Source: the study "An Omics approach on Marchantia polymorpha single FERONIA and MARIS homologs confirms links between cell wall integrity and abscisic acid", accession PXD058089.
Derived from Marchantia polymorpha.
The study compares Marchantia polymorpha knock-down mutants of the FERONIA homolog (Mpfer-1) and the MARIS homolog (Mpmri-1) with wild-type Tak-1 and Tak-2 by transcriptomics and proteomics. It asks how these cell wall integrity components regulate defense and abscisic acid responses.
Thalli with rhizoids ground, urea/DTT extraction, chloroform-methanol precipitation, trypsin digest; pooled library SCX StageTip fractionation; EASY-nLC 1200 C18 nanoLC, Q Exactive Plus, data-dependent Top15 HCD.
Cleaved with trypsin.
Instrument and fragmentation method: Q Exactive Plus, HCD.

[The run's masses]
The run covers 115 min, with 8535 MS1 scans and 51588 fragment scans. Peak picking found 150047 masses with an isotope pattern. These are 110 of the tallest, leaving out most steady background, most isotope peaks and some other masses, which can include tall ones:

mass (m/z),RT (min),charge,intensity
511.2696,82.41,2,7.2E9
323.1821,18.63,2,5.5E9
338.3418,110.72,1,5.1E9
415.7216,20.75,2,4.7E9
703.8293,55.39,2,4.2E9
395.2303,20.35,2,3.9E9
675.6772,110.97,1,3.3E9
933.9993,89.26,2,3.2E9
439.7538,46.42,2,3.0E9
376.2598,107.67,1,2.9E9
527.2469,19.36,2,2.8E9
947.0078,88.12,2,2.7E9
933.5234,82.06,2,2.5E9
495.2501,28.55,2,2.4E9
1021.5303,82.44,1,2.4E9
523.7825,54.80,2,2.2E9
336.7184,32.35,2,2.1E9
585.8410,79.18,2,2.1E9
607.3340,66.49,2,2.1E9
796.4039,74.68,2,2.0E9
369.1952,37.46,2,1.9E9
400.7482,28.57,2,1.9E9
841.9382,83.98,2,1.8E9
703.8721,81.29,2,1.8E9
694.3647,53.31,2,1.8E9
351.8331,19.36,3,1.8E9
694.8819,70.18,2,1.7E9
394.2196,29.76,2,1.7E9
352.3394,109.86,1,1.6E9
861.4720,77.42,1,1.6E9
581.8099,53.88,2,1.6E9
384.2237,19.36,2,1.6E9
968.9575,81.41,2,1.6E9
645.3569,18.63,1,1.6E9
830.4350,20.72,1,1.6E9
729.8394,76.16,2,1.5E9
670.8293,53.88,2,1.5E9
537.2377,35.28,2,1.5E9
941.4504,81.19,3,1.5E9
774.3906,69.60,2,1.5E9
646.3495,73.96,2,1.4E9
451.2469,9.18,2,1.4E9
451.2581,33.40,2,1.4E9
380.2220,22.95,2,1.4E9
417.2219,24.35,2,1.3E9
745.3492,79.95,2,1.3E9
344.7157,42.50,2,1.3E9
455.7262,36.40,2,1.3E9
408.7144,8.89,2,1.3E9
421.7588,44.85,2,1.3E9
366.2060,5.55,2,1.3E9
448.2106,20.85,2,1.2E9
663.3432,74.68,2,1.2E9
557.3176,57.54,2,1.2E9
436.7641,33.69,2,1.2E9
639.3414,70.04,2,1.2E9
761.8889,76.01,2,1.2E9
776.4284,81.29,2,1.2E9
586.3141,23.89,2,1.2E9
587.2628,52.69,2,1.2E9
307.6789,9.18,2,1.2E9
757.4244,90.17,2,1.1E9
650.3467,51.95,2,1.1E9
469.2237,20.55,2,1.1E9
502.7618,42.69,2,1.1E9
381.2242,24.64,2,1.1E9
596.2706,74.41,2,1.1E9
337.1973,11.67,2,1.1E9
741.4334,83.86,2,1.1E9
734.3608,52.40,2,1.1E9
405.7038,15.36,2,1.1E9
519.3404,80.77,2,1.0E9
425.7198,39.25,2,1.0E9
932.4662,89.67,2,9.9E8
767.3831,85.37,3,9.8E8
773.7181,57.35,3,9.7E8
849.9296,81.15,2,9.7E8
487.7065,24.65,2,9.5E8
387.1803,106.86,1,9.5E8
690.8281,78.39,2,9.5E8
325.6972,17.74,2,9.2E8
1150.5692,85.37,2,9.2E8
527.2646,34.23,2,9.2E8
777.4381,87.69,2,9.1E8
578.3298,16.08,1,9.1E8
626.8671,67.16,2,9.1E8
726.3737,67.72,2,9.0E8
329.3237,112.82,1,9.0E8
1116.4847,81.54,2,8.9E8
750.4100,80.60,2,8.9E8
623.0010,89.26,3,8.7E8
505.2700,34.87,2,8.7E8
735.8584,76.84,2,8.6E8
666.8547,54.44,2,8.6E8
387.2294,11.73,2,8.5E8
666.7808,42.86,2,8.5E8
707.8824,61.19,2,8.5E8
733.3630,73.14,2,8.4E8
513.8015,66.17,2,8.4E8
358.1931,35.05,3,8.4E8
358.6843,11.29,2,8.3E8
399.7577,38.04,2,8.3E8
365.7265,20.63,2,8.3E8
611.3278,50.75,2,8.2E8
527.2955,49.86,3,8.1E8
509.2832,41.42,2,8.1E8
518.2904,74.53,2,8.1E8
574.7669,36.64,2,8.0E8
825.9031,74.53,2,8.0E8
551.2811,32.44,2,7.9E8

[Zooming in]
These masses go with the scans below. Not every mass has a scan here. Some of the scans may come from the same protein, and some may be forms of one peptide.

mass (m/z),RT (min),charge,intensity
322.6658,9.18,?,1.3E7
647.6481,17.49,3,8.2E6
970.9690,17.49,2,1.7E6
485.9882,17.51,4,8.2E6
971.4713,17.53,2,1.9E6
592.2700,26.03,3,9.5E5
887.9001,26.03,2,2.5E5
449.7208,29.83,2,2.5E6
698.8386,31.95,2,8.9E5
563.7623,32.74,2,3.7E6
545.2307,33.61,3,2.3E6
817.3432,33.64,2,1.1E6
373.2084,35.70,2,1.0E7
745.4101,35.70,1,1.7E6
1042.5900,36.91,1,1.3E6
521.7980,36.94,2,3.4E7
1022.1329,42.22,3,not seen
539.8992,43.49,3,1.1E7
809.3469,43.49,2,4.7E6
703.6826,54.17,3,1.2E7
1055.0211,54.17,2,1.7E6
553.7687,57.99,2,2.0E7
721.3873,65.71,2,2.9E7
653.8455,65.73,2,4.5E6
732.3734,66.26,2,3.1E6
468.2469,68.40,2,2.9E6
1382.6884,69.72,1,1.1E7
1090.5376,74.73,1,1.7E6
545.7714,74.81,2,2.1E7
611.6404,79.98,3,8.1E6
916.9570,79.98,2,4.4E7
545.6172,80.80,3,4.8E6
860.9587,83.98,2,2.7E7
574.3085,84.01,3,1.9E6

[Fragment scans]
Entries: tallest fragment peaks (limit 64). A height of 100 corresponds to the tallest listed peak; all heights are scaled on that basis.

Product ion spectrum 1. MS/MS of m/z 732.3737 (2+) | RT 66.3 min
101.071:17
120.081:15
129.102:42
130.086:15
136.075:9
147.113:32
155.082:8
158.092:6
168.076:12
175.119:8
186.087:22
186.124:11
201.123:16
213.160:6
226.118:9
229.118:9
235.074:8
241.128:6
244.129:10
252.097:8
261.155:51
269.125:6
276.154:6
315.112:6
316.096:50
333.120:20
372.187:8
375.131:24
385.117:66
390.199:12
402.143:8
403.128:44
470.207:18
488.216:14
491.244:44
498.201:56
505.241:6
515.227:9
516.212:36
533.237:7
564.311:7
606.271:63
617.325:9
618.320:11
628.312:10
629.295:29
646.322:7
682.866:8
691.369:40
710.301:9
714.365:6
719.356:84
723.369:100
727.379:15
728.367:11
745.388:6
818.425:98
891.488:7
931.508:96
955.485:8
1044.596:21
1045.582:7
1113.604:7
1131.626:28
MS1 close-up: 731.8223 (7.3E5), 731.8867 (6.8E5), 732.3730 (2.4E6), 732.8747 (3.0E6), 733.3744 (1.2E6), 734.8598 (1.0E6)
Labelled peaks: 147.11 y1 +K | 261.16 y2 +N | 390.20 y3 +E | 491.24 y4 +T | 606.27 y5 +D | 719.36 y6 +I | 818.43 y7 +V | 931.51 y8 +L | 1044.60 y9 +L | 1131.63 y10 +S | 186.09 b2 +QG | 333.12 b3 +M[Oxidation] | 533.24 b5 +SL | 646.32 b6 +L | 745.39 b7 +V | 129.10 y1-H2O | 130.09 y1-NH3 | 244.13 y2-NH3 | 372.19 y3-H2O | 1113.60 y10-H2O | 168.08 b2-H2O | 269.13 b3-CH4SO | 315.11 b3-H2O | 316.10 b3-NH3 | 402.14 b4-H2O | 403.13 b4-NH3 | 515.23 b5-H2O | 516.21 b5-NH3 | 628.31 b6-H2O | 629.30 b6-NH3 | 727.38 b7-H2O | 728.37 b7-NH3 | 955.49 b9-H2O | 101.07 a1 | 158.09 a2 | 505.24 a5 | 723.37 precursor-H2O²⁺ | 201.12 SL internal | 213.16 LV internal | 229.12 ID internal | 235.07 M[Oxidation]S internal
Candidate: QGM[Oxidation]SLLVIDTENK
Confidence: 99%
Close rivals: none

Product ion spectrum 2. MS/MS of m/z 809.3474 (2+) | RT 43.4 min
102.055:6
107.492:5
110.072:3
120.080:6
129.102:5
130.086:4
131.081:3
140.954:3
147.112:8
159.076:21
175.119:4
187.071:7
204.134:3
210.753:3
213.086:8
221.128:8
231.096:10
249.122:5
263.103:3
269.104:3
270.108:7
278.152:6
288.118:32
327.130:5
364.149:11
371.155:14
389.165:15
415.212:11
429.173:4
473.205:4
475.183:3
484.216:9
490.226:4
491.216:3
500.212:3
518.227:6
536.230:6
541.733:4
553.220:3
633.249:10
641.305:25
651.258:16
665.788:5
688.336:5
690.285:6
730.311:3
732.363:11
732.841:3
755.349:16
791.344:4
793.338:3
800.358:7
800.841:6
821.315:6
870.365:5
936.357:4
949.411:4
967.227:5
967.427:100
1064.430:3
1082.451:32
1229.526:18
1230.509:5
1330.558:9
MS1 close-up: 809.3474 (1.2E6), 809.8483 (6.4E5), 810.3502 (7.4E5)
Labelled peaks: 147.11 y1 +K | 278.15 y2 +M | 415.21 y3 +H | 641.31 y5 +PE | 755.35 y6 +N | 870.37 y7 +D | 967.43 y8 +P | 484.22 y8²⁺ | 1082.45 y9 +D | 541.73 y9²⁺ | 1229.53 y10 +F | 1330.56 y11 +T | 665.79 y11²⁺ | 730.31 y12²⁺ +E | 159.08 b2 +TG | 288.12 b3 +E | 389.17 b4 +T | 536.23 b5 +F | 651.26 b6 +D | 129.10 y1-H2O | 130.09 y1-NH3 | 949.41 y8-H2O | 1064.43 y9-H2O | 270.11 b3-H2O | 371.16 b4-H2O | 518.23 b5-H2O | 633.25 b6-H2O | 131.08 a2 | 800.84 precursor-NH3²⁺ | 187.07 GE internal | 213.09 DP internal | 221.13 TF-CO internal | 231.10 ET internal | 249.12 TF internal | 263.10 FD internal | 269.10 HM internal | 327.13 PDN internal | 364.15 TFD internal | 475.18 FDPD internal | 553.22 PDNPE internal | 690.29 PDNPEH internal | 102.06 immonium E | 110.07 immonium H | 120.08 immonium F
Candidate: TGETFDPDNPEHMK
Confidence: 99%
Close rivals: none

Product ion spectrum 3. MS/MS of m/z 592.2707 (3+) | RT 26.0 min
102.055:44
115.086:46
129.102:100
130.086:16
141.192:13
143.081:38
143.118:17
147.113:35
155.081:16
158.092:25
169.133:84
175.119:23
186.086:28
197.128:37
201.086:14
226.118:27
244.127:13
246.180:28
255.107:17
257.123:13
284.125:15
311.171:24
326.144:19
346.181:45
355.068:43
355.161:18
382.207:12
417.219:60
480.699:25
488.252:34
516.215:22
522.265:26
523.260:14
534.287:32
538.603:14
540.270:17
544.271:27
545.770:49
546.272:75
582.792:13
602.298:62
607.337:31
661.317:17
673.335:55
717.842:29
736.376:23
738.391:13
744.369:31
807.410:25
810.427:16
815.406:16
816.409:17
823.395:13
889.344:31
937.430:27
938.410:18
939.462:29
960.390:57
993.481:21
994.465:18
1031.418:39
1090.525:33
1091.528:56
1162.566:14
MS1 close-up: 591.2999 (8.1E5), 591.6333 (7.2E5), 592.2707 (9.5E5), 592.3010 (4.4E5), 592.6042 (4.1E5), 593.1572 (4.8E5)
Labelled peaks: 175.12 y1 +R | 346.18 y4 +GGG | 417.22 y5 +A | 488.25 y6 +A | 602.30 y7 +N | 673.34 y8 +A | 744.37 y9 +A | 815.41 y10 +A | 889.34 b9 | 960.39 b10 +A | 480.70 b10²⁺ | 1031.42 b11 +A | 516.22 b11²⁺ | 158.09 y1-NH3 | 186.09 AGG internal | 257.12 AAN internal | 102.06 immonium E | 816.41 y10 isotope
Candidate: KSGDEEADGAAAANAAGGGR
Confidence: 90%
Close rivals: none

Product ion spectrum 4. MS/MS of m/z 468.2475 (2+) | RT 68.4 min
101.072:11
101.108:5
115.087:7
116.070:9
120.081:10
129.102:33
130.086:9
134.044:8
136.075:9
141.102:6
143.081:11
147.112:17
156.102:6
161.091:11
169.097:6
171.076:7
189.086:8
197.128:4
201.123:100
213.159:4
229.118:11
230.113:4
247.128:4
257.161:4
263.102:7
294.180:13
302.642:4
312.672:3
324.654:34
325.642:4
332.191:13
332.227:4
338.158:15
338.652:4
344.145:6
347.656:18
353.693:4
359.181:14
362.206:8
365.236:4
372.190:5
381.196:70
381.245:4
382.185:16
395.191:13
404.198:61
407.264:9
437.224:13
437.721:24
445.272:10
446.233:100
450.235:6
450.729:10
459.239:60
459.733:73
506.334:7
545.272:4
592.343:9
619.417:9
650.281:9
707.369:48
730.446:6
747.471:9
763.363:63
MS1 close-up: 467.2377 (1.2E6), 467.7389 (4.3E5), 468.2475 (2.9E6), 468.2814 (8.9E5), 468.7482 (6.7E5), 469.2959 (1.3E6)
Labelled peaks: 147.11 y1 +K | 332.19 y3 +GQ | 445.27 y4 +L | 592.34 y5 +F | 707.37 y6 +D | 229.12 b2 +DI | 344.15 b3 +D | 129.10 y1-H2O | 130.09 y1-NH3 | 257.16 y2-H2O | 201.12 a2 | 459.24 precursor-H2O²⁺ | 459.73 precursor-NH3²⁺ | 101.07 immonium Q | 101.11 immonium K | 120.08 immonium F
Candidate: DIDFLGQK
Confidence: 70%
Close rivals: none

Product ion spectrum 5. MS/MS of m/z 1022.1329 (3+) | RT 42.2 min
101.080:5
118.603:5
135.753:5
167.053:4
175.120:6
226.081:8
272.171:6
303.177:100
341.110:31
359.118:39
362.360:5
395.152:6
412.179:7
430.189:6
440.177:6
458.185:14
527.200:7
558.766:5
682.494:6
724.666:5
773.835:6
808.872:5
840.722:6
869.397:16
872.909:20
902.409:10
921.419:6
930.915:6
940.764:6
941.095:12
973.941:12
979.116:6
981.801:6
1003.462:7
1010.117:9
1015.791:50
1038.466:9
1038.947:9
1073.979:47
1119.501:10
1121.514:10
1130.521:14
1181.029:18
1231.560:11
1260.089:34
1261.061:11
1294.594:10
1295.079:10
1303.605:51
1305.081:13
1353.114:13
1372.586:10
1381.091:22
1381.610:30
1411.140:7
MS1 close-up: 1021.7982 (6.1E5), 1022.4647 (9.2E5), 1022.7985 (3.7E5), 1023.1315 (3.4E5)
Labelled peaks: 175.12 y1 +R | 303.18 y2 +Q | 558.77 y10²⁺ | 808.87 y15²⁺ | 872.91 y16²⁺ +K | 973.94 y18²⁺ +SD | 1038.47 y19²⁺ +E | 1073.98 y20²⁺ +A | 1130.52 y21²⁺ +I | 1181.03 y22²⁺ +T | 1231.56 y23²⁺ +T | 1260.09 y24²⁺ +G | 1303.61 y25²⁺ +S | 1353.11 y26²⁺ +V | 940.76 y27³⁺ +D | 359.12 b3 +END | 458.19 b4 +V | 1295.08 b25²⁺ | 1381.09 b27²⁺ +GD | 921.42 y17-H2O²⁺ | 1121.51 y21-H2O²⁺ | 1294.59 y25-H2O²⁺ | 226.08 b2-H2O | 341.11 b3-H2O | 440.18 b4-H2O | 527.20 b5-H2O | 1372.59 b27-NH3²⁺ | 430.19 a4 | 1015.79 precursor-H2O³⁺ | 941.10 y27³⁺ isotope
Candidate: ENDVSGTTIAESDKAGNEETESARPGDQR as its M+1 isotope
Confidence: 99%
Close rivals: none

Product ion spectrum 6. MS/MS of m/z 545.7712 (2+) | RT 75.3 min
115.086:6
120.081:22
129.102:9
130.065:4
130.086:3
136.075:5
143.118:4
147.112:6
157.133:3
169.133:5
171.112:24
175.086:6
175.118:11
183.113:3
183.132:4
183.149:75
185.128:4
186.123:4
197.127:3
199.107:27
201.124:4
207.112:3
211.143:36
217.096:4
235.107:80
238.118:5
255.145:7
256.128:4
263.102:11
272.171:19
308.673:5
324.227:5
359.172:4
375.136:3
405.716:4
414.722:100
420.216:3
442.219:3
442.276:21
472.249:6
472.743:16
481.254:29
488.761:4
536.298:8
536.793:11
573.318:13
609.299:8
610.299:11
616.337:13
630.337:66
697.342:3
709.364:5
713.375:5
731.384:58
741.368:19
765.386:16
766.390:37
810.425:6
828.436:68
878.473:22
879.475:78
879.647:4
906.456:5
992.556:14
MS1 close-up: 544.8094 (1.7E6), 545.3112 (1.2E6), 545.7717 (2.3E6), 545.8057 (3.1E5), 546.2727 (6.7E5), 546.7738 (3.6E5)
Labelled peaks: 175.12 y1 +R | 272.17 y2 +P | 442.28 y4 +GI | 573.32 y5 +M | 630.34 y6 +G | 731.38 y7 +T | 828.44 y8 +P | 414.72 y8²⁺ | 263.10 b2 +DF | 255.15 y2-NH3 | 713.38 y7-H2O | 810.43 y8-H2O | 405.72 y8-H2O²⁺ | 235.11 a2 | 143.12 GI-CO internal | 171.11 GI internal | 183.15 IP-CO internal | 199.11 PT internal | 211.14 IP internal | 238.12 PTG-H2O internal | 256.13 PTG internal | 359.17 GMGI internal | 120.08 immonium F
Candidate: DFPTGMGIPR
Confidence: 99%
Close rivals: none

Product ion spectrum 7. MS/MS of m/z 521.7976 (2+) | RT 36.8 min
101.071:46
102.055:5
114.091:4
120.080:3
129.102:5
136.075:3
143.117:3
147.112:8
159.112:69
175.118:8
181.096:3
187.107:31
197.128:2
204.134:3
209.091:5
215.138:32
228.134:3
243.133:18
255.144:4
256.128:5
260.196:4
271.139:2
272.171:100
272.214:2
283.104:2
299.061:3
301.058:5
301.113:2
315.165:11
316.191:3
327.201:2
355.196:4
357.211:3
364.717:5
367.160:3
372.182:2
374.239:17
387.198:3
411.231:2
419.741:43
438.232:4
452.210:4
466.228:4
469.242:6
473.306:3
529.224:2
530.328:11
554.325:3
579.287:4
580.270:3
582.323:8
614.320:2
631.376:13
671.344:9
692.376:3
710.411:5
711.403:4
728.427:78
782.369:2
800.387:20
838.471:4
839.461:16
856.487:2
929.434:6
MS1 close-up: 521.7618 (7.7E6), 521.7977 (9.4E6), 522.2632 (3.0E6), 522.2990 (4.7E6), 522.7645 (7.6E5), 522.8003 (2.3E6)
Labelled peaks: 147.11 y1 +K | 260.20 y2 +I | 374.24 y3 +N | 473.31 y4 +V | 530.33 y5 +G | 631.38 y6 +T | 316.19 y6²⁺ | 728.43 y7 +P | 364.72 y7²⁺ | 856.49 y8 +Q | 187.11 b2 +SV | 315.17 b3 +Q | 129.10 y1-H2O | 357.21 y3-NH3 | 710.41 y7-H2O | 711.40 y7-NH3 | 838.47 y8-H2O | 839.46 y8-NH3 | 419.74 y8-H2O²⁺ | 159.11 a2 | 228.13 VQ internal | 256.13 PTG internal | 271.14 GVN internal | 327.20 VNI internal | 355.20 PTGV internal | 469.24 PTGVN internal | 582.32 PTGVNI internal | 101.07 immonium Q
Candidate: SVQPTGVNIK
Confidence: 99%
Close rivals: none
Probable second peptide in the scan: LEEGNLDPR/2 at m/z 521.76, with 175.12 y1 | 243.13 b2 | 272.17 y2 | 387.20 y3 | 614.32 y5 | 671.34 y6 | 800.39 y7 | 929.43 y8

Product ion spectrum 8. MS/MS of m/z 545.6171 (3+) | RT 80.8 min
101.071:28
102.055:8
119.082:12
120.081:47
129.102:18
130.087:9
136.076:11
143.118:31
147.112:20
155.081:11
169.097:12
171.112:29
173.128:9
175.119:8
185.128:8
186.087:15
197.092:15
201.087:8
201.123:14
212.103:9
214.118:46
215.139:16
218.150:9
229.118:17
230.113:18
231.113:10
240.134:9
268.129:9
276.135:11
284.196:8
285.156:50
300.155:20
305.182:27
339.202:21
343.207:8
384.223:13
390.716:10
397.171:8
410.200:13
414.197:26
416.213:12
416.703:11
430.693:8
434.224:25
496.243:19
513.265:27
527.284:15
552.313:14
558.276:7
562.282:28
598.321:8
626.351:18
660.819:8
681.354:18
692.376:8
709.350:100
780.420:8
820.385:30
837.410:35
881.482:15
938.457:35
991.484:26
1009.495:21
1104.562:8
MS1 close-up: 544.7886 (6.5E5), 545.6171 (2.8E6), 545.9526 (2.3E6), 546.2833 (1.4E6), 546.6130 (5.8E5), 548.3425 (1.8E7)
Labelled peaks: 147.11 y1 +K | 218.15 y2 +A | 305.18 y3 +S | 434.22 y4 +E | 562.28 y5 +Q | 709.35 y6 +F | 837.41 y7 +Q | 938.46 y8 +T | 1009.50 y9 +A | 214.12 b2 +VN | 285.16 b3 +A | 384.22 b4 +V | 513.27 b5 +E | 626.35 b6 +I | 129.10 y1-H2O | 130.09 y1-NH3 | 201.12 y2-NH3 | 416.21 y4-H2O | 820.39 y7-NH3 | 410.20 y7-H2O²⁺ | 991.48 y9-H2O | 1104.56 y10-H2O | 197.09 b2-NH3 | 268.13 b3-NH3 | 496.24 b5-NH3 | 780.42 b8-H2O | 143.12 AV-CO internal | 171.11 AV internal | 185.13 IA internal | 186.09 NA internal | 212.10 TQ-H2O internal | 229.12 VE internal | 230.11 TQ internal | 276.14 QF internal | 300.16 AVE internal | 414.20 NAVE internal | 101.07 immonium Q | 102.06 immonium E | 120.08 immonium F
Candidate: VNAVEIATQFQESAK
Confidence: 99%
Close rivals: none

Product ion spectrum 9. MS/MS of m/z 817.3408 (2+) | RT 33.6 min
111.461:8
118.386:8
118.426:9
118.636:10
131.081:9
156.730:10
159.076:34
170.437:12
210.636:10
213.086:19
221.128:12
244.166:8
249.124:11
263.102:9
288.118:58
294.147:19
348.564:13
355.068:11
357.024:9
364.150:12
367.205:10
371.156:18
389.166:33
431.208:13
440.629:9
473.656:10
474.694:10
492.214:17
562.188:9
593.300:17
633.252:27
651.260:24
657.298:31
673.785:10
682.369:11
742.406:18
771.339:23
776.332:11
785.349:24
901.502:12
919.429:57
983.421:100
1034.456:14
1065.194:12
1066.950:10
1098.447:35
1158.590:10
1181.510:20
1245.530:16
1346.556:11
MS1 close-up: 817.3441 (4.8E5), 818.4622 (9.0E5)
Relative to scan 2, this peptide measures about 15.99 Da heavier. Recurring here: that scan's b2, b3, b4 and b6. Shifted by that mass: scan 2's y2 to 294.15, y3 to 431.21, y5 to 657.30, y6 to 771.34, y8 to 983.42.
Labelled peaks: 294.15 y2 +M[Oxidation]K | 431.21 y3 +H | 657.30 y5 +PE | 771.34 y6 +N | 983.42 y8 +PD | 492.21 y8²⁺ | 1098.45 y9 +D | 1346.56 y11 +TF | 673.79 y11²⁺ | 159.08 b2 +TG | 288.12 b3 +E | 389.17 b4 +T | 651.26 b6 +FD | 367.21 y3-CH4SO | 593.30 y5-CH4SO | 919.43 y8-CH4SO | 1034.46 y9-CH4SO | 1181.51 y10-CH4SO | 371.16 b4-H2O | 633.25 b6-H2O | 131.08 a2 | 213.09 DP internal | 221.13 TF-CO internal | 249.12 TF internal | 263.10 FD internal | 364.15 TFD internal
Candidate: TGETFDPDNPEHM[Oxidation]K
Confidence: 99%
Close rivals: none

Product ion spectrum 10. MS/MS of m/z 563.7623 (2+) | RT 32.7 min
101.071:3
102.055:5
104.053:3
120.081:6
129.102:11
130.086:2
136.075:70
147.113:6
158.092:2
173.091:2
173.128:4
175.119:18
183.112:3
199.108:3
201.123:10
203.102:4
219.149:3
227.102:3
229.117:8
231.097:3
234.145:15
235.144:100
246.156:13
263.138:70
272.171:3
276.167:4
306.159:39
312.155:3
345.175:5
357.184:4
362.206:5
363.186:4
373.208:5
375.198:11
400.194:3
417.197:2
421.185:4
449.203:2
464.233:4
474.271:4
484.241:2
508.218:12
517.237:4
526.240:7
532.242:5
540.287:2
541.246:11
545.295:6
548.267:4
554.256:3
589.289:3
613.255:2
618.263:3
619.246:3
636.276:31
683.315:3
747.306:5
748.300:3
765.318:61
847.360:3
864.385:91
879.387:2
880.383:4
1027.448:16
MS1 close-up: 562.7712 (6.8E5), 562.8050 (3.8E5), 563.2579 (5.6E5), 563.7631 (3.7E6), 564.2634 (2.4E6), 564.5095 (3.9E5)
Labelled peaks: 175.12 y1 +R | 306.16 y2 +M | 421.19 y3 +D | 508.22 y4 +S | 636.28 y5 +Q | 765.32 y6 +E | 864.39 y7 +V | 1027.45 y8 +Y | 263.14 b2 +VY | 362.21 b3 +V | 158.09 y1-NH3 | 618.26 y5-H2O | 619.25 y5-NH3 | 747.31 y6-H2O | 847.36 y7-NH3 | 235.14 a2 | 201.12 VE-CO internal | 229.12 VE internal | 101.07 immonium Q | 102.06 immonium E | 104.05 immonium M | 136.08 immonium Y
Candidate: VYVEQSDMR
Confidence: 99%
Close rivals: none

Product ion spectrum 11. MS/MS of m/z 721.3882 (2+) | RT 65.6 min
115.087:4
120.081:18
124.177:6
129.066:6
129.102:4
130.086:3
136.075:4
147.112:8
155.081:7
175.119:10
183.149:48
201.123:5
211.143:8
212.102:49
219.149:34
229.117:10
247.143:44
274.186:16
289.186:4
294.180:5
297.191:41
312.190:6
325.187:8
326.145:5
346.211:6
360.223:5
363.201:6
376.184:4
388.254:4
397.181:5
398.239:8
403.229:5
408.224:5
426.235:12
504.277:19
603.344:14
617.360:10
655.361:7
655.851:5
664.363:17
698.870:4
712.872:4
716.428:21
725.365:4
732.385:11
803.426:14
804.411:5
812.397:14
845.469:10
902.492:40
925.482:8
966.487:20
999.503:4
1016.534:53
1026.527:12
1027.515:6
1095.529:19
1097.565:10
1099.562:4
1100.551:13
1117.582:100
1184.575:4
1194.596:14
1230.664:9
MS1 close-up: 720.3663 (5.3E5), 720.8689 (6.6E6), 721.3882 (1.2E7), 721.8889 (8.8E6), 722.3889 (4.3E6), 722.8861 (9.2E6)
Labelled peaks: 175.12 y1 +R | 274.19 y2 +V | 403.23 y3 +E | 504.28 y4 +T | 603.34 y5 +V | 716.43 y6 +L | 845.47 y7 +E | 902.49 y8 +G | 1016.53 y9 +N | 1117.58 y10 +T | 1230.66 y11 +I | 664.36 y12²⁺ +P | 212.10 b3 +GGP | 325.19 b4 +I | 426.24 b5 +T | 999.50 y9-NH3 | 1099.56 y10-H2O | 1100.55 y10-NH3 | 655.36 y12-H2O²⁺ | 655.85 y12-NH3²⁺ | 408.22 b5-H2O | 297.19 a4 | 398.24 a5 | 712.87 precursor-NH3²⁺ | 155.08 GP internal | 183.15 PI-CO internal | 201.12 VT internal | 211.14 PI internal | 229.12 EV internal | 294.18 PIT-H2O internal | 312.19 PIT internal
Candidate: GGPITNGELVTEVR
Confidence: 99%
Close rivals: none
Probable second peptide in the scan: AGAGSATLSMAYAAAK/2 at m/z 720.86, with 129.07 b2 | 147.11 y1 | 289.19 y3 | 360.22 y4 | 725.37 y7 | 812.40 y8 | 925.48 y9 | 1026.53 y10 | 1097.57 y11

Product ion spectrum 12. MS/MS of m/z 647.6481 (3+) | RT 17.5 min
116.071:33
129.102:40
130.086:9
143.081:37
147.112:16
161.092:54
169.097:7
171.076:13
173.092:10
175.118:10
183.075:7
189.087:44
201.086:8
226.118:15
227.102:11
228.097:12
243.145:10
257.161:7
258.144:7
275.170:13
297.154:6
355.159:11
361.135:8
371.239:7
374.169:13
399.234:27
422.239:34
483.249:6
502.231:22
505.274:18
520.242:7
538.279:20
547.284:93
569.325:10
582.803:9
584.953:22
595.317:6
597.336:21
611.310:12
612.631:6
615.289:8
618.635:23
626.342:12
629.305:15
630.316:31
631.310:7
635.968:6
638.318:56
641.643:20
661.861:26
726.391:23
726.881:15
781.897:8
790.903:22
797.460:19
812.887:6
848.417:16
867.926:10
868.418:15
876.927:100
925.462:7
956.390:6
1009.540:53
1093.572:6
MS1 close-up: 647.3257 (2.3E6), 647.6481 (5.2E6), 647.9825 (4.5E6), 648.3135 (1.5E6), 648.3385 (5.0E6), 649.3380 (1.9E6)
Labelled peaks: 147.11 y1 +K | 275.17 y2 +Q | 797.46 y7 | 399.23 y7²⁺ | 1009.54 y9 +PD | 505.27 y9²⁺ | 569.33 y10²⁺ +K | 626.34 y11²⁺ +N | 661.86 y12²⁺ +A | 790.90 y14²⁺ +EE | 848.42 y15²⁺ +D | 876.93 y16²⁺ +G | 584.95 y16³⁺ | 618.64 y17³⁺ +T | 189.09 b2 +ST | 361.14 b4 +GD | 129.10 y1-H2O | 130.09 y1-NH3 | 257.16 y2-H2O | 258.14 y2-NH3 | 781.90 y14-H2O²⁺ | 867.93 y16-H2O²⁺ | 868.42 y16-NH3²⁺ | 171.08 b2-H2O | 228.10 b3-H2O | 161.09 a2 | 641.64 precursor-H2O³⁺ | 169.10 AP internal | 173.09 EA-CO internal | 183.08 EA-H2O internal | 201.09 EA internal | 243.15 NK internal
Candidate: STGDEEANKPDAPRPTQK
Confidence: 99%
Close rivals: none

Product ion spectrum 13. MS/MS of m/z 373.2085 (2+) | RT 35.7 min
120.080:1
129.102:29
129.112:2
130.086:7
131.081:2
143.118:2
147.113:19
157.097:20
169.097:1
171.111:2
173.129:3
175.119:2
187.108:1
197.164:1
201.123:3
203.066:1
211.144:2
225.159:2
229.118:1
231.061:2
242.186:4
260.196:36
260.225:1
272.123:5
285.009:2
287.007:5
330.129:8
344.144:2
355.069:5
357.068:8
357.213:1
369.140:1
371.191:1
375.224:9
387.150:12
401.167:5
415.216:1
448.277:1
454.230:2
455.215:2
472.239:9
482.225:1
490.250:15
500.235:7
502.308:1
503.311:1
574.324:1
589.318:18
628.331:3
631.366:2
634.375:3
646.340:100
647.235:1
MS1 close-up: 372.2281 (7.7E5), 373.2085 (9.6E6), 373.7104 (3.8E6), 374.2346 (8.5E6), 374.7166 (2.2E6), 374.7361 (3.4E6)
Labelled peaks: 147.11 y1 +K | 260.20 y2 +L | 375.22 y3 +D | 490.25 y4 +D | 589.32 y5 +V | 646.34 y6 +G | 157.10 b2 +VG | 371.19 b4 +VD | 130.09 y1-NH3 | 242.19 y2-H2O | 357.21 y3-H2O | 472.24 y4-H2O | 628.33 y6-H2O | 129.10 a2 | 201.12 DL-CO internal | 203.07 DD-CO internal | 229.12 DL internal | 231.06 DD internal | 272.12 GVD internal | 330.13 VDD internal | 344.14 DDL internal | 387.15 GVDD internal
Candidate: VGVDDLK
Confidence: 99%
Close rivals: none

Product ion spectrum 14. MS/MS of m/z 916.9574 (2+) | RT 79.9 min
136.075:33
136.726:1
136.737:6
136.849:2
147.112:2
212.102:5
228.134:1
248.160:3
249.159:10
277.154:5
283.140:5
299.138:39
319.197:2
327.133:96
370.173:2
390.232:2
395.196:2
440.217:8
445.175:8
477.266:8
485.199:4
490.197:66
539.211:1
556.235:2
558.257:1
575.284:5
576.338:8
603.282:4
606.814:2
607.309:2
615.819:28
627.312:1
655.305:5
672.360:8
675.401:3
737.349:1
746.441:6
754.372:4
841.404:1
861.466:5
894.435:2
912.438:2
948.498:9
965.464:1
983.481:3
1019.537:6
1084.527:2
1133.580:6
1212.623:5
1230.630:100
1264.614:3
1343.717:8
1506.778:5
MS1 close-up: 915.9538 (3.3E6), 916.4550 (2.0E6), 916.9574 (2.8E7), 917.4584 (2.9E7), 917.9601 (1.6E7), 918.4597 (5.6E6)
Labelled peaks: 147.11 y1 +K | 248.16 y2 +T | 319.20 y3 +A | 390.23 y4 +A | 477.27 y5 +S | 576.34 y6 +V | 675.40 y7 +V | 746.44 y8 +A | 861.47 y9 +D | 948.50 y10 +S | 1019.54 y11 +A | 1133.58 y12 +N | 1230.63 y13 +P | 615.82 y13²⁺ | 1343.72 y14 +L | 672.36 y14²⁺ | 1506.78 y15 +Y | 327.13 b2 +YY | 490.20 b3 +Y | 603.28 b4 +L | 1212.62 y13-H2O | 606.81 y13-H2O²⁺ | 607.31 y13-NH3²⁺ | 299.14 a2 | 575.28 a4 | 212.10 PN internal | 249.16 YL-CO internal | 277.15 YL internal | 283.14 PNA internal | 370.17 PNAS internal | 440.22 YYL internal | 485.20 PNASD internal | 556.24 PNASDA internal | 136.08 immonium Y
Candidate: YYYLPNASDAVVSAATK
Confidence: 99%
Close rivals: none

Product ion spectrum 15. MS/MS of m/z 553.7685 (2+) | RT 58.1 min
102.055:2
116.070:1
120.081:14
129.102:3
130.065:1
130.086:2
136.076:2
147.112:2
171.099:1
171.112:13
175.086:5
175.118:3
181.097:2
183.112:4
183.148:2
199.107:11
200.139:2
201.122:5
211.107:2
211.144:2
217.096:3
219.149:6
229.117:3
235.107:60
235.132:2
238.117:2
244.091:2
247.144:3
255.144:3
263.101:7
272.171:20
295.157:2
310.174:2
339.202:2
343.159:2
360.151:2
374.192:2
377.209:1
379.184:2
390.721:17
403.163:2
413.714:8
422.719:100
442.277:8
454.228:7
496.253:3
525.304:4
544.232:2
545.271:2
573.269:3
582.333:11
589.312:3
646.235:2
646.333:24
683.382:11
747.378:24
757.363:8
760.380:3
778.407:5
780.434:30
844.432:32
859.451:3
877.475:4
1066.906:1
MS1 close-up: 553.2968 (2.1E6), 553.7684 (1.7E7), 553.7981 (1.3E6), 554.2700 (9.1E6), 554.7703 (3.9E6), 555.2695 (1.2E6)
Relative to scan 6, this peptide measures about 15.99 Da heavier. The peaks in common include scan 6's b2, y1, y2 and y4. Moved by the same mass, divided by the ion's charge: that scan's y5 to 589.31, y6 to 646.33, y7 to 747.38, y8 to 844.43, y8²⁺ to 422.72.
Labelled peaks: 175.12 y1 +R | 272.17 y2 +P | 442.28 y4 +GI | 589.31 y5 +M[Oxidation] | 295.16 y5²⁺ | 646.33 y6 +G | 747.38 y7 +T | 374.19 y7²⁺ | 844.43 y8 +P | 422.72 y8²⁺ | 496.25 y9²⁺ +F | 263.10 b2 +DF | 360.15 b3 +P | 255.14 y2-NH3 | 582.33 y6-CH4SO | 683.38 y7-CH4SO | 780.43 y8-CH4SO | 390.72 y8-CH4SO²⁺ | 413.71 y8-H2O²⁺ | 235.11 a2 | 171.11 GI internal | 181.10 PT-H2O internal | 183.15 IP-CO internal | 199.11 PT internal | 211.14 IP internal | 403.16 PTGM[Oxidation] internal | 573.27 PTGM[Oxidation]GI internal | 120.08 immonium F
Candidate: DFPTGM[Oxidation]GIPR
Confidence: 99%
Close rivals: none

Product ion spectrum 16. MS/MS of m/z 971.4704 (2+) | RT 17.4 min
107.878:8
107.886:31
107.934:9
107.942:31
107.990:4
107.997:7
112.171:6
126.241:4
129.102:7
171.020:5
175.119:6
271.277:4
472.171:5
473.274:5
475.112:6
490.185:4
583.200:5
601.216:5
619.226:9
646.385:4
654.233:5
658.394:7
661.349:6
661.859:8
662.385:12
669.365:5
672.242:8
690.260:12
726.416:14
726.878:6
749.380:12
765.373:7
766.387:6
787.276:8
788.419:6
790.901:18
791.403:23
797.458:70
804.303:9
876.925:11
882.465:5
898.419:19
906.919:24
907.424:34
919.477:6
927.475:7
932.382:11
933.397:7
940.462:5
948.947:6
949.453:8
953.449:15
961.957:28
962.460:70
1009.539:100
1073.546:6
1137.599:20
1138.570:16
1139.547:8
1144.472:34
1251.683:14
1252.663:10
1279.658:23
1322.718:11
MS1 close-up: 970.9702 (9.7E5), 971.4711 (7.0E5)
Labelled peaks: 473.27 y4 | 726.42 y6 +PR | 797.46 y7 +A | 1009.54 y9 +PD | 1251.68 y11 +NK | 1322.72 y12 +A | 661.86 y12²⁺ | 790.90 y14²⁺ +EE | 876.93 y16²⁺ +GD | 490.19 b5 | 619.23 b6 +E | 690.26 b7 +A | 804.30 b8 +N | 932.38 b9 +K | 1144.47 b11 +PD | 129.10 y1-H2O | 472.17 b5-H2O | 601.22 b6-H2O | 672.24 b7-H2O | 787.28 b8-NH3 | 961.96 precursor-H2O²⁺ | 962.46 precursor-NH3²⁺ | 791.40 y14²⁺ isotope
Candidate: STGDEEANKPDAPRPTQK as its M+1 isotope
Confidence: 99%
Close rivals: none

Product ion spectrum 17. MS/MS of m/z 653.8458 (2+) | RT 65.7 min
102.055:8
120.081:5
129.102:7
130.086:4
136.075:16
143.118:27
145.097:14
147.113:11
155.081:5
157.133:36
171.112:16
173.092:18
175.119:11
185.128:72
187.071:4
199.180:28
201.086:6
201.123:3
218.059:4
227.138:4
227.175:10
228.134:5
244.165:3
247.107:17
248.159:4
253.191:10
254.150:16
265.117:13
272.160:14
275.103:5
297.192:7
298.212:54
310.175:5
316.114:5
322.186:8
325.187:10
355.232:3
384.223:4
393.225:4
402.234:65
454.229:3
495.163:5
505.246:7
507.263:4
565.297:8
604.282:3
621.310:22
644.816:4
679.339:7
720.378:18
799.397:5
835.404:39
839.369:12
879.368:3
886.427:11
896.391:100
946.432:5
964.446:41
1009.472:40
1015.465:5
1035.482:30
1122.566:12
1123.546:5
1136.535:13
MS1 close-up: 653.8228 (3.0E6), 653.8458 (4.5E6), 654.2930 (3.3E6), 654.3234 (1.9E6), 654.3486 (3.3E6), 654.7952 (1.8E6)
Labelled peaks: 147.11 y1 +K | 248.16 y2 +T | 402.23 y4 +PG | 565.30 y5 +Y | 679.34 y6 +N | 839.37 y7 +C[Carbamidomethyl] | 896.39 y8 +G | 1009.47 y9 +I | 505.25 y9²⁺ | 1122.57 y10 +L | 185.13 b2 +AL | 298.21 b3 +L | 129.10 y1-H2O | 130.09 y1-NH3 | 384.22 y4-H2O | 879.37 y8-NH3 | 157.13 a2 | 155.08 PG internal | 199.18 LL-CO internal | 218.06 GC[Carbamidomethyl] internal | 227.18 LL internal | 495.16 GC[Carbamidomethyl]NY internal | 136.08 immonium Y
Candidate: ALLIGC[Carbamidomethyl]NYPGTK
Confidence: 99%
Close rivals: none
Probable second peptide in the scan: GLTAEDVNNAFR/2 at m/z 653.82, with 171.11 b2 | 175.12 y1 | 272.16 b3 | 322.19 y2 | 393.23 y3 | 507.26 y4 | 621.31 y5 | 720.38 y6 | 835.40 y7 | 964.45 y8 | 1035.48 y9 | 1136.54 y10

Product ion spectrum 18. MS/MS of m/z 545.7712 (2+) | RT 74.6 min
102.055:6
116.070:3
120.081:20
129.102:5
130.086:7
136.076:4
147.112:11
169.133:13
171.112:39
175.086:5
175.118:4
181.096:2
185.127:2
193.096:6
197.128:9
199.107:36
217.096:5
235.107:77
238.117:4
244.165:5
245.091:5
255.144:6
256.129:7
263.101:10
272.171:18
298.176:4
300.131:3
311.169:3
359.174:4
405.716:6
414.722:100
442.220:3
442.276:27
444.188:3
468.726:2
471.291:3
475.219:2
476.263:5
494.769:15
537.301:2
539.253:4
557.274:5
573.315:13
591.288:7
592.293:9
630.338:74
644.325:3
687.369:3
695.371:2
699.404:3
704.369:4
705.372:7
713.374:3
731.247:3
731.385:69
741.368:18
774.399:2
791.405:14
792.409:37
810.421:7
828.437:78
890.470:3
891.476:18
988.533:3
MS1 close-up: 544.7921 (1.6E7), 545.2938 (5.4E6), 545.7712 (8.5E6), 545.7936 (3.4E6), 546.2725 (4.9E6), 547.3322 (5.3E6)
The same precursor as scan 6. Shared peaks include that scan's y1, y2, y4, y5, y6, y7, y8 and y8²⁺.
Labelled peaks: 175.12 y1 +R | 272.17 y2 +P | 442.28 y4 +GI | 573.32 y5 +M | 630.34 y6 +G | 731.39 y7 +T | 828.44 y8 +P | 414.72 y8²⁺ | 263.10 b2 +DF | 255.14 y2-NH3 | 713.37 y7-H2O | 810.42 y8-H2O | 405.72 y8-H2O²⁺ | 245.09 b2-H2O | 235.11 a2 | 171.11 GI internal | 181.10 PT-H2O internal | 199.11 PT internal | 238.12 PTG-H2O internal | 256.13 PTG internal | 359.17 GMGI internal | 444.19 PTGMG internal | 557.27 PTGMGI internal | 120.08 immonium F
Candidate: DFPTGMGIPR
Confidence: 99%
Close rivals: none

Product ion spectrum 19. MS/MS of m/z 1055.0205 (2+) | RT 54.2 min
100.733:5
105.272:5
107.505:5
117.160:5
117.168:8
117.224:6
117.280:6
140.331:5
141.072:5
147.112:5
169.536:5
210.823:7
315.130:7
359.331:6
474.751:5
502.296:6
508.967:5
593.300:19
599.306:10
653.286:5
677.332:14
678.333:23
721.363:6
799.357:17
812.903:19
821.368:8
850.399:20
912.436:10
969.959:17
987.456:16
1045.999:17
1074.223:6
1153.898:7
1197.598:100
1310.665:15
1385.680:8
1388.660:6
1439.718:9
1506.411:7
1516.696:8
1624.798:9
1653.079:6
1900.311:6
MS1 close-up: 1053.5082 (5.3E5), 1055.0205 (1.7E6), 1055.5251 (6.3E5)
Labelled peaks: 593.30 y5 | 721.36 y6 +Q | 850.40 y7 +E | 987.46 y8 +H | 1197.60 y10 +PL | 599.31 y10²⁺ | 1310.67 y11 +I | 1439.72 y12 +E | 1624.80 y14 +GQ | 812.90 y14²⁺ | 969.96 y17²⁺ +AQD | 799.36 b8 | 912.44 b9 +I | 1388.66 b13 | 653.29 b7-NH3 | 1046.00 precursor-H2O²⁺ | 315.13 AQD internal
Candidate: AVAQDGQEIPLHEQPTYGR
Confidence: 99%
Close rivals: none

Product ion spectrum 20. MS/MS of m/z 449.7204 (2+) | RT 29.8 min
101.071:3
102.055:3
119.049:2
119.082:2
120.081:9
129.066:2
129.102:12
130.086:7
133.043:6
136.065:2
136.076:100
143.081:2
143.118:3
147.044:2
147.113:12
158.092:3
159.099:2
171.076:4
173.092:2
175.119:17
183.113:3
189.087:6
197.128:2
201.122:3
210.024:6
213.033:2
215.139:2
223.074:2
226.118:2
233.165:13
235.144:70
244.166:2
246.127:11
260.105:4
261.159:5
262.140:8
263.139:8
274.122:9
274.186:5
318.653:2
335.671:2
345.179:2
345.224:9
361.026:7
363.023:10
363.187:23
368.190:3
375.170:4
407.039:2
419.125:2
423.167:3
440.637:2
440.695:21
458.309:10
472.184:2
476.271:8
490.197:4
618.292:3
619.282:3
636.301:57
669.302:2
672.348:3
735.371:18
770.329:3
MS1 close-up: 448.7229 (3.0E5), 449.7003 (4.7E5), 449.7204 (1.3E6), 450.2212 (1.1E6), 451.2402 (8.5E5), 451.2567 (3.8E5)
Labelled peaks: 147.11 y1 +K | 262.14 y2 +D | 363.19 y3 +T | 476.27 y4 +I | 636.30 y5 +C[Carbamidomethyl] | 318.65 y5²⁺ | 735.37 y6 +V | 368.19 y6²⁺ | 263.14 b2 +YV | 423.17 b3 +C[Carbamidomethyl] | 129.10 y1-H2O | 130.09 y1-NH3 | 345.18 y3-H2O | 618.29 y5-H2O | 235.14 a2 | 197.13 IT-H2O internal | 215.14 IT internal | 246.13 C[Carbamidomethyl]I-CO internal | 260.11 VC[Carbamidomethyl] internal | 274.12 C[Carbamidomethyl]I internal | 375.17 C[Carbamidomethyl]IT internal | 490.20 C[Carbamidomethyl]ITD internal | 133.04 immonium C(cam) | 136.08 immonium Y
Candidate: YVC[Carbamidomethyl]ITDK
Confidence: 99%
Close rivals: none

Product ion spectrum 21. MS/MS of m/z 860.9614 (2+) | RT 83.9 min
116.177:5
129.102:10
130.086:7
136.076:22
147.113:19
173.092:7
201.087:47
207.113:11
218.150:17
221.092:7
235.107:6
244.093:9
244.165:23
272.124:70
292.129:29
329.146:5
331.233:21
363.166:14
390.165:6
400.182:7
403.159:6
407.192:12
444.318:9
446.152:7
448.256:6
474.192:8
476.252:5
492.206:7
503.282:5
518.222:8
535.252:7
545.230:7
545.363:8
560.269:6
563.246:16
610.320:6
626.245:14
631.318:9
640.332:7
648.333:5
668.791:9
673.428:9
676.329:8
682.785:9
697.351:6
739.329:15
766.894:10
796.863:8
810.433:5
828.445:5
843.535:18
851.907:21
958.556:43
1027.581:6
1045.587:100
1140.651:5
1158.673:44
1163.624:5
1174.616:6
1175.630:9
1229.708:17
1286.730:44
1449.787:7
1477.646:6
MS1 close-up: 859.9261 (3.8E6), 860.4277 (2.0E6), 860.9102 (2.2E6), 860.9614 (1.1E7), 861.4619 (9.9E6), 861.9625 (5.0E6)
Labelled peaks: 147.11 y1 +K | 218.15 y2 +A | 331.23 y3 +L | 444.32 y4 +I | 545.36 y5 +T | 673.43 y6 +Q | 843.54 y8 +GI | 958.56 y9 +N[Deamidated] | 1045.59 y10 +S | 1158.67 y11 +L | 1229.71 y12 +A | 1286.73 y13 +G | 1449.79 y14 +Y | 201.09 b2 +AE | 272.12 b3 +A | 492.21 b5 +YG | 563.25 b6 +A | 676.33 b7 +L | 129.10 y1-H2O | 130.09 y1-NH3 | 1027.58 y10-H2O | 1140.65 y11-H2O | 545.23 b6-H2O | 173.09 a2 | 535.25 a6 | 648.33 a7 | 207.11 AY-CO internal | 221.09 YG internal | 235.11 AY internal | 292.13 AYG internal | 363.17 AYGA internal | 136.08 immonium Y
Candidate: AEAYGALSN[Deamidated]GIQTILAK
Confidence: 99%
Close rivals: none

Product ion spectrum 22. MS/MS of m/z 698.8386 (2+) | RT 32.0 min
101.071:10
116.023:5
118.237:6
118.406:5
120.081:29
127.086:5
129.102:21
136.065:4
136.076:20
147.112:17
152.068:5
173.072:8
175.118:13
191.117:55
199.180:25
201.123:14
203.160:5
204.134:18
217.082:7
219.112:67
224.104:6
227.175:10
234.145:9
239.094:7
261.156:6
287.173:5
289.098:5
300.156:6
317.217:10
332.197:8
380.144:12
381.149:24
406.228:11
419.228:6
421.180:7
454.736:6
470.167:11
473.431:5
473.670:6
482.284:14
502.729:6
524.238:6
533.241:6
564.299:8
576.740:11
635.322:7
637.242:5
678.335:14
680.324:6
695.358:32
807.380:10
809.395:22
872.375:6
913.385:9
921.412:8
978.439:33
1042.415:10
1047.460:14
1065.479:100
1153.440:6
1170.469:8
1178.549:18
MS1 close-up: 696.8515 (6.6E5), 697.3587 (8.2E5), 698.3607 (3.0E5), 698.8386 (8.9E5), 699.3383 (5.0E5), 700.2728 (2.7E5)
Labelled peaks: 147.11 y1 +K | 406.23 y4 +AST | 564.30 y6 +GT | 678.34 y7 +N | 807.38 y8 +E | 921.41 y9 +N | 978.44 y10 +G | 1065.48 y11 +S | 533.24 y11²⁺ | 1178.55 y12 +I | 219.11 b2 +AF | 332.20 b3 +I | 419.23 b4 +S | 129.10 y1-H2O | 1047.46 y11-H2O | 524.24 y11-H2O²⁺ | 872.38 b9-H2O | 191.12 a2 | 201.12 IS internal | 120.08 immonium F
Candidate: AFISGNENGTASTK
Confidence: 99%
Close rivals: none

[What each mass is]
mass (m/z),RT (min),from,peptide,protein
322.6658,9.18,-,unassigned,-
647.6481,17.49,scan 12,STGDEEANKPDAPRPTQK,Mg-protoporphyrin IX chelatase (A0A176WSA2)
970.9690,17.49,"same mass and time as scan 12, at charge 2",STGDEEANKPDAPRPTQK,Mg-protoporphyrin IX chelatase (A0A176WSA2)
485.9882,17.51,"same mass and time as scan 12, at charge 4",STGDEEANKPDAPRPTQK,Mg-protoporphyrin IX chelatase (A0A176WSA2)
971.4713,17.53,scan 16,STGDEEANKPDAPRPTQK as its M+1 isotope,Mg-protoporphyrin IX chelatase (A0A176WSA2)
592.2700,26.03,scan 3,KSGDEEADGAAAANAAGGGR,TATA-binding protein-associated factor BTAF1 (A0AAF6BTF4)
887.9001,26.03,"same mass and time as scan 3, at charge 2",KSGDEEADGAAAANAAGGGR,TATA-binding protein-associated factor BTAF1 (A0AAF6BTF4)
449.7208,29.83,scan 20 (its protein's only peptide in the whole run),YVC[Carbamidomethyl]ITDK,RAE1/2 domain-containing protein (A0AAF6AWA4) (rests on one peptide)
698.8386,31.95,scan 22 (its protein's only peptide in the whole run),AFISGNENGTASTK,RNA polymerase II subunit B1 CTD phosphatase RPAP2 homolog (A0A176WE06) (rests on one peptide)
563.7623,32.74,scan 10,VYVEQSDMR,Mg-protoporphyrin IX chelatase (A0A176WSA2)
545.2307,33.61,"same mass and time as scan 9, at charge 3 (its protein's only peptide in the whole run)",TGETFDPDNPEHM[Oxidation]K,NEDD8-activating enzyme E1 catalytic subunit (A0A176WMK0) (rests on one peptide)
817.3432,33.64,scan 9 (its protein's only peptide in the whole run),TGETFDPDNPEHM[Oxidation]K,NEDD8-activating enzyme E1 catalytic subunit (A0A176WMK0) (rests on one peptide)
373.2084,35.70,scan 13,VGVDDLK,Mg-protoporphyrin IX chelatase (A0A176WSA2)
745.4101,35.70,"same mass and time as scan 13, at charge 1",VGVDDLK,Mg-protoporphyrin IX chelatase (A0A176WSA2)
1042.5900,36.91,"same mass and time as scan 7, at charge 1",SVQPTGVNIK,Peptidase C14 caspase domain-containing protein (A0A176VDT2)
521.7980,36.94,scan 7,SVQPTGVNIK,Peptidase C14 caspase domain-containing protein (A0A176VDT2)
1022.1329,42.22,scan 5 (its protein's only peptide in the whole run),ENDVSGTTIAESDKAGNEETESARPGDQR as its M+1 isotope,RAE1/2 domain-containing protein (A0AAF6AWA4) (rests on one peptide)
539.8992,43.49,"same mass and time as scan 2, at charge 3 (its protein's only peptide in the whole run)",TGETFDPDNPEHMK,NEDD8-activating enzyme E1 catalytic subunit (A0A176WMK0) (rests on one peptide)
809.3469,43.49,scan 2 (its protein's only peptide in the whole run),TGETFDPDNPEHMK,NEDD8-activating enzyme E1 catalytic subunit (A0A176WMK0) (rests on one peptide)
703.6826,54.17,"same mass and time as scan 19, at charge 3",AVAQDGQEIPLHEQPTYGR,Mg-protoporphyrin IX chelatase (A0A176WSA2)
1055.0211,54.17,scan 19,AVAQDGQEIPLHEQPTYGR,Mg-protoporphyrin IX chelatase (A0A176WSA2)
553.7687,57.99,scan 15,DFPTGM[Oxidation]GIPR,Peptidase C14 caspase domain-containing protein (A0A176VDT2)
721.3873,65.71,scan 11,GGPITNGELVTEVR,Peptidase C14 caspase domain-containing protein (A0A176VDT2)
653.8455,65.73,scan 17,ALLIGC[Carbamidomethyl]NYPGTK,Peptidase C14 caspase domain-containing protein (A0A176VDT2)
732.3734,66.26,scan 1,QGM[Oxidation]SLLVIDTENK,Mg-protoporphyrin IX chelatase (A0A176WSA2)
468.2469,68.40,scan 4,DIDFLGQK (uncertain),"TATA-binding protein-associated factor BTAF1 (A0AAF6BTF4), if the peptide is right"
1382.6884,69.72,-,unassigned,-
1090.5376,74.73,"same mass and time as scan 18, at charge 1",DFPTGMGIPR,Peptidase C14 caspase domain-containing protein (A0A176VDT2)
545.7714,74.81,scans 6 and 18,DFPTGMGIPR,Peptidase C14 caspase domain-containing protein (A0A176VDT2)
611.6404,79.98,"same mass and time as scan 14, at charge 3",YYYLPNASDAVVSAATK,Mg-protoporphyrin IX chelatase (A0A176WSA2)
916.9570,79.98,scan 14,YYYLPNASDAVVSAATK,Mg-protoporphyrin IX chelatase (A0A176WSA2)
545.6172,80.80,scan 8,VNAVEIATQFQESAK,Mg-protoporphyrin IX chelatase (A0A176WSA2)
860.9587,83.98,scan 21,AEAYGALSN[Deamidated]GIQTILAK,Peptidase C14 caspase domain-containing protein (A0A176VDT2)
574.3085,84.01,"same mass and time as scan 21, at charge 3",AEAYGALSN[Deamidated]GIQTILAK,Peptidase C14 caspase domain-containing protein (A0A176VDT2)

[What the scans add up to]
- Scans 1, 8, 10, 12, 13, 14, 16 and 19: 7 peptides of Mg-protoporphyrin IX chelatase (AXG93_93s1460, A0A176WSA2). These scans cover residues 73-91, 307-321, 392-398, 551-559, 685-702, 718-730 and 748-764 of its 773 residues.
- Scans 5 and 20: 2 peptides of RAE1/2 domain-containing protein (Mp_3g01360, A0AAF6AWA4). These scans cover residues 294-322 and 629-635 of its 806 residues.
- Scans 6, 7, 11, 15, 17, 18 and 21: 5 peptides of Peptidase C14 caspase domain-containing protein (AXG93_163s1010, A0A176VDT2). These scans cover residues 5-16, 54-63, 159-168, 367-383 and 385-398 of its 451 residues.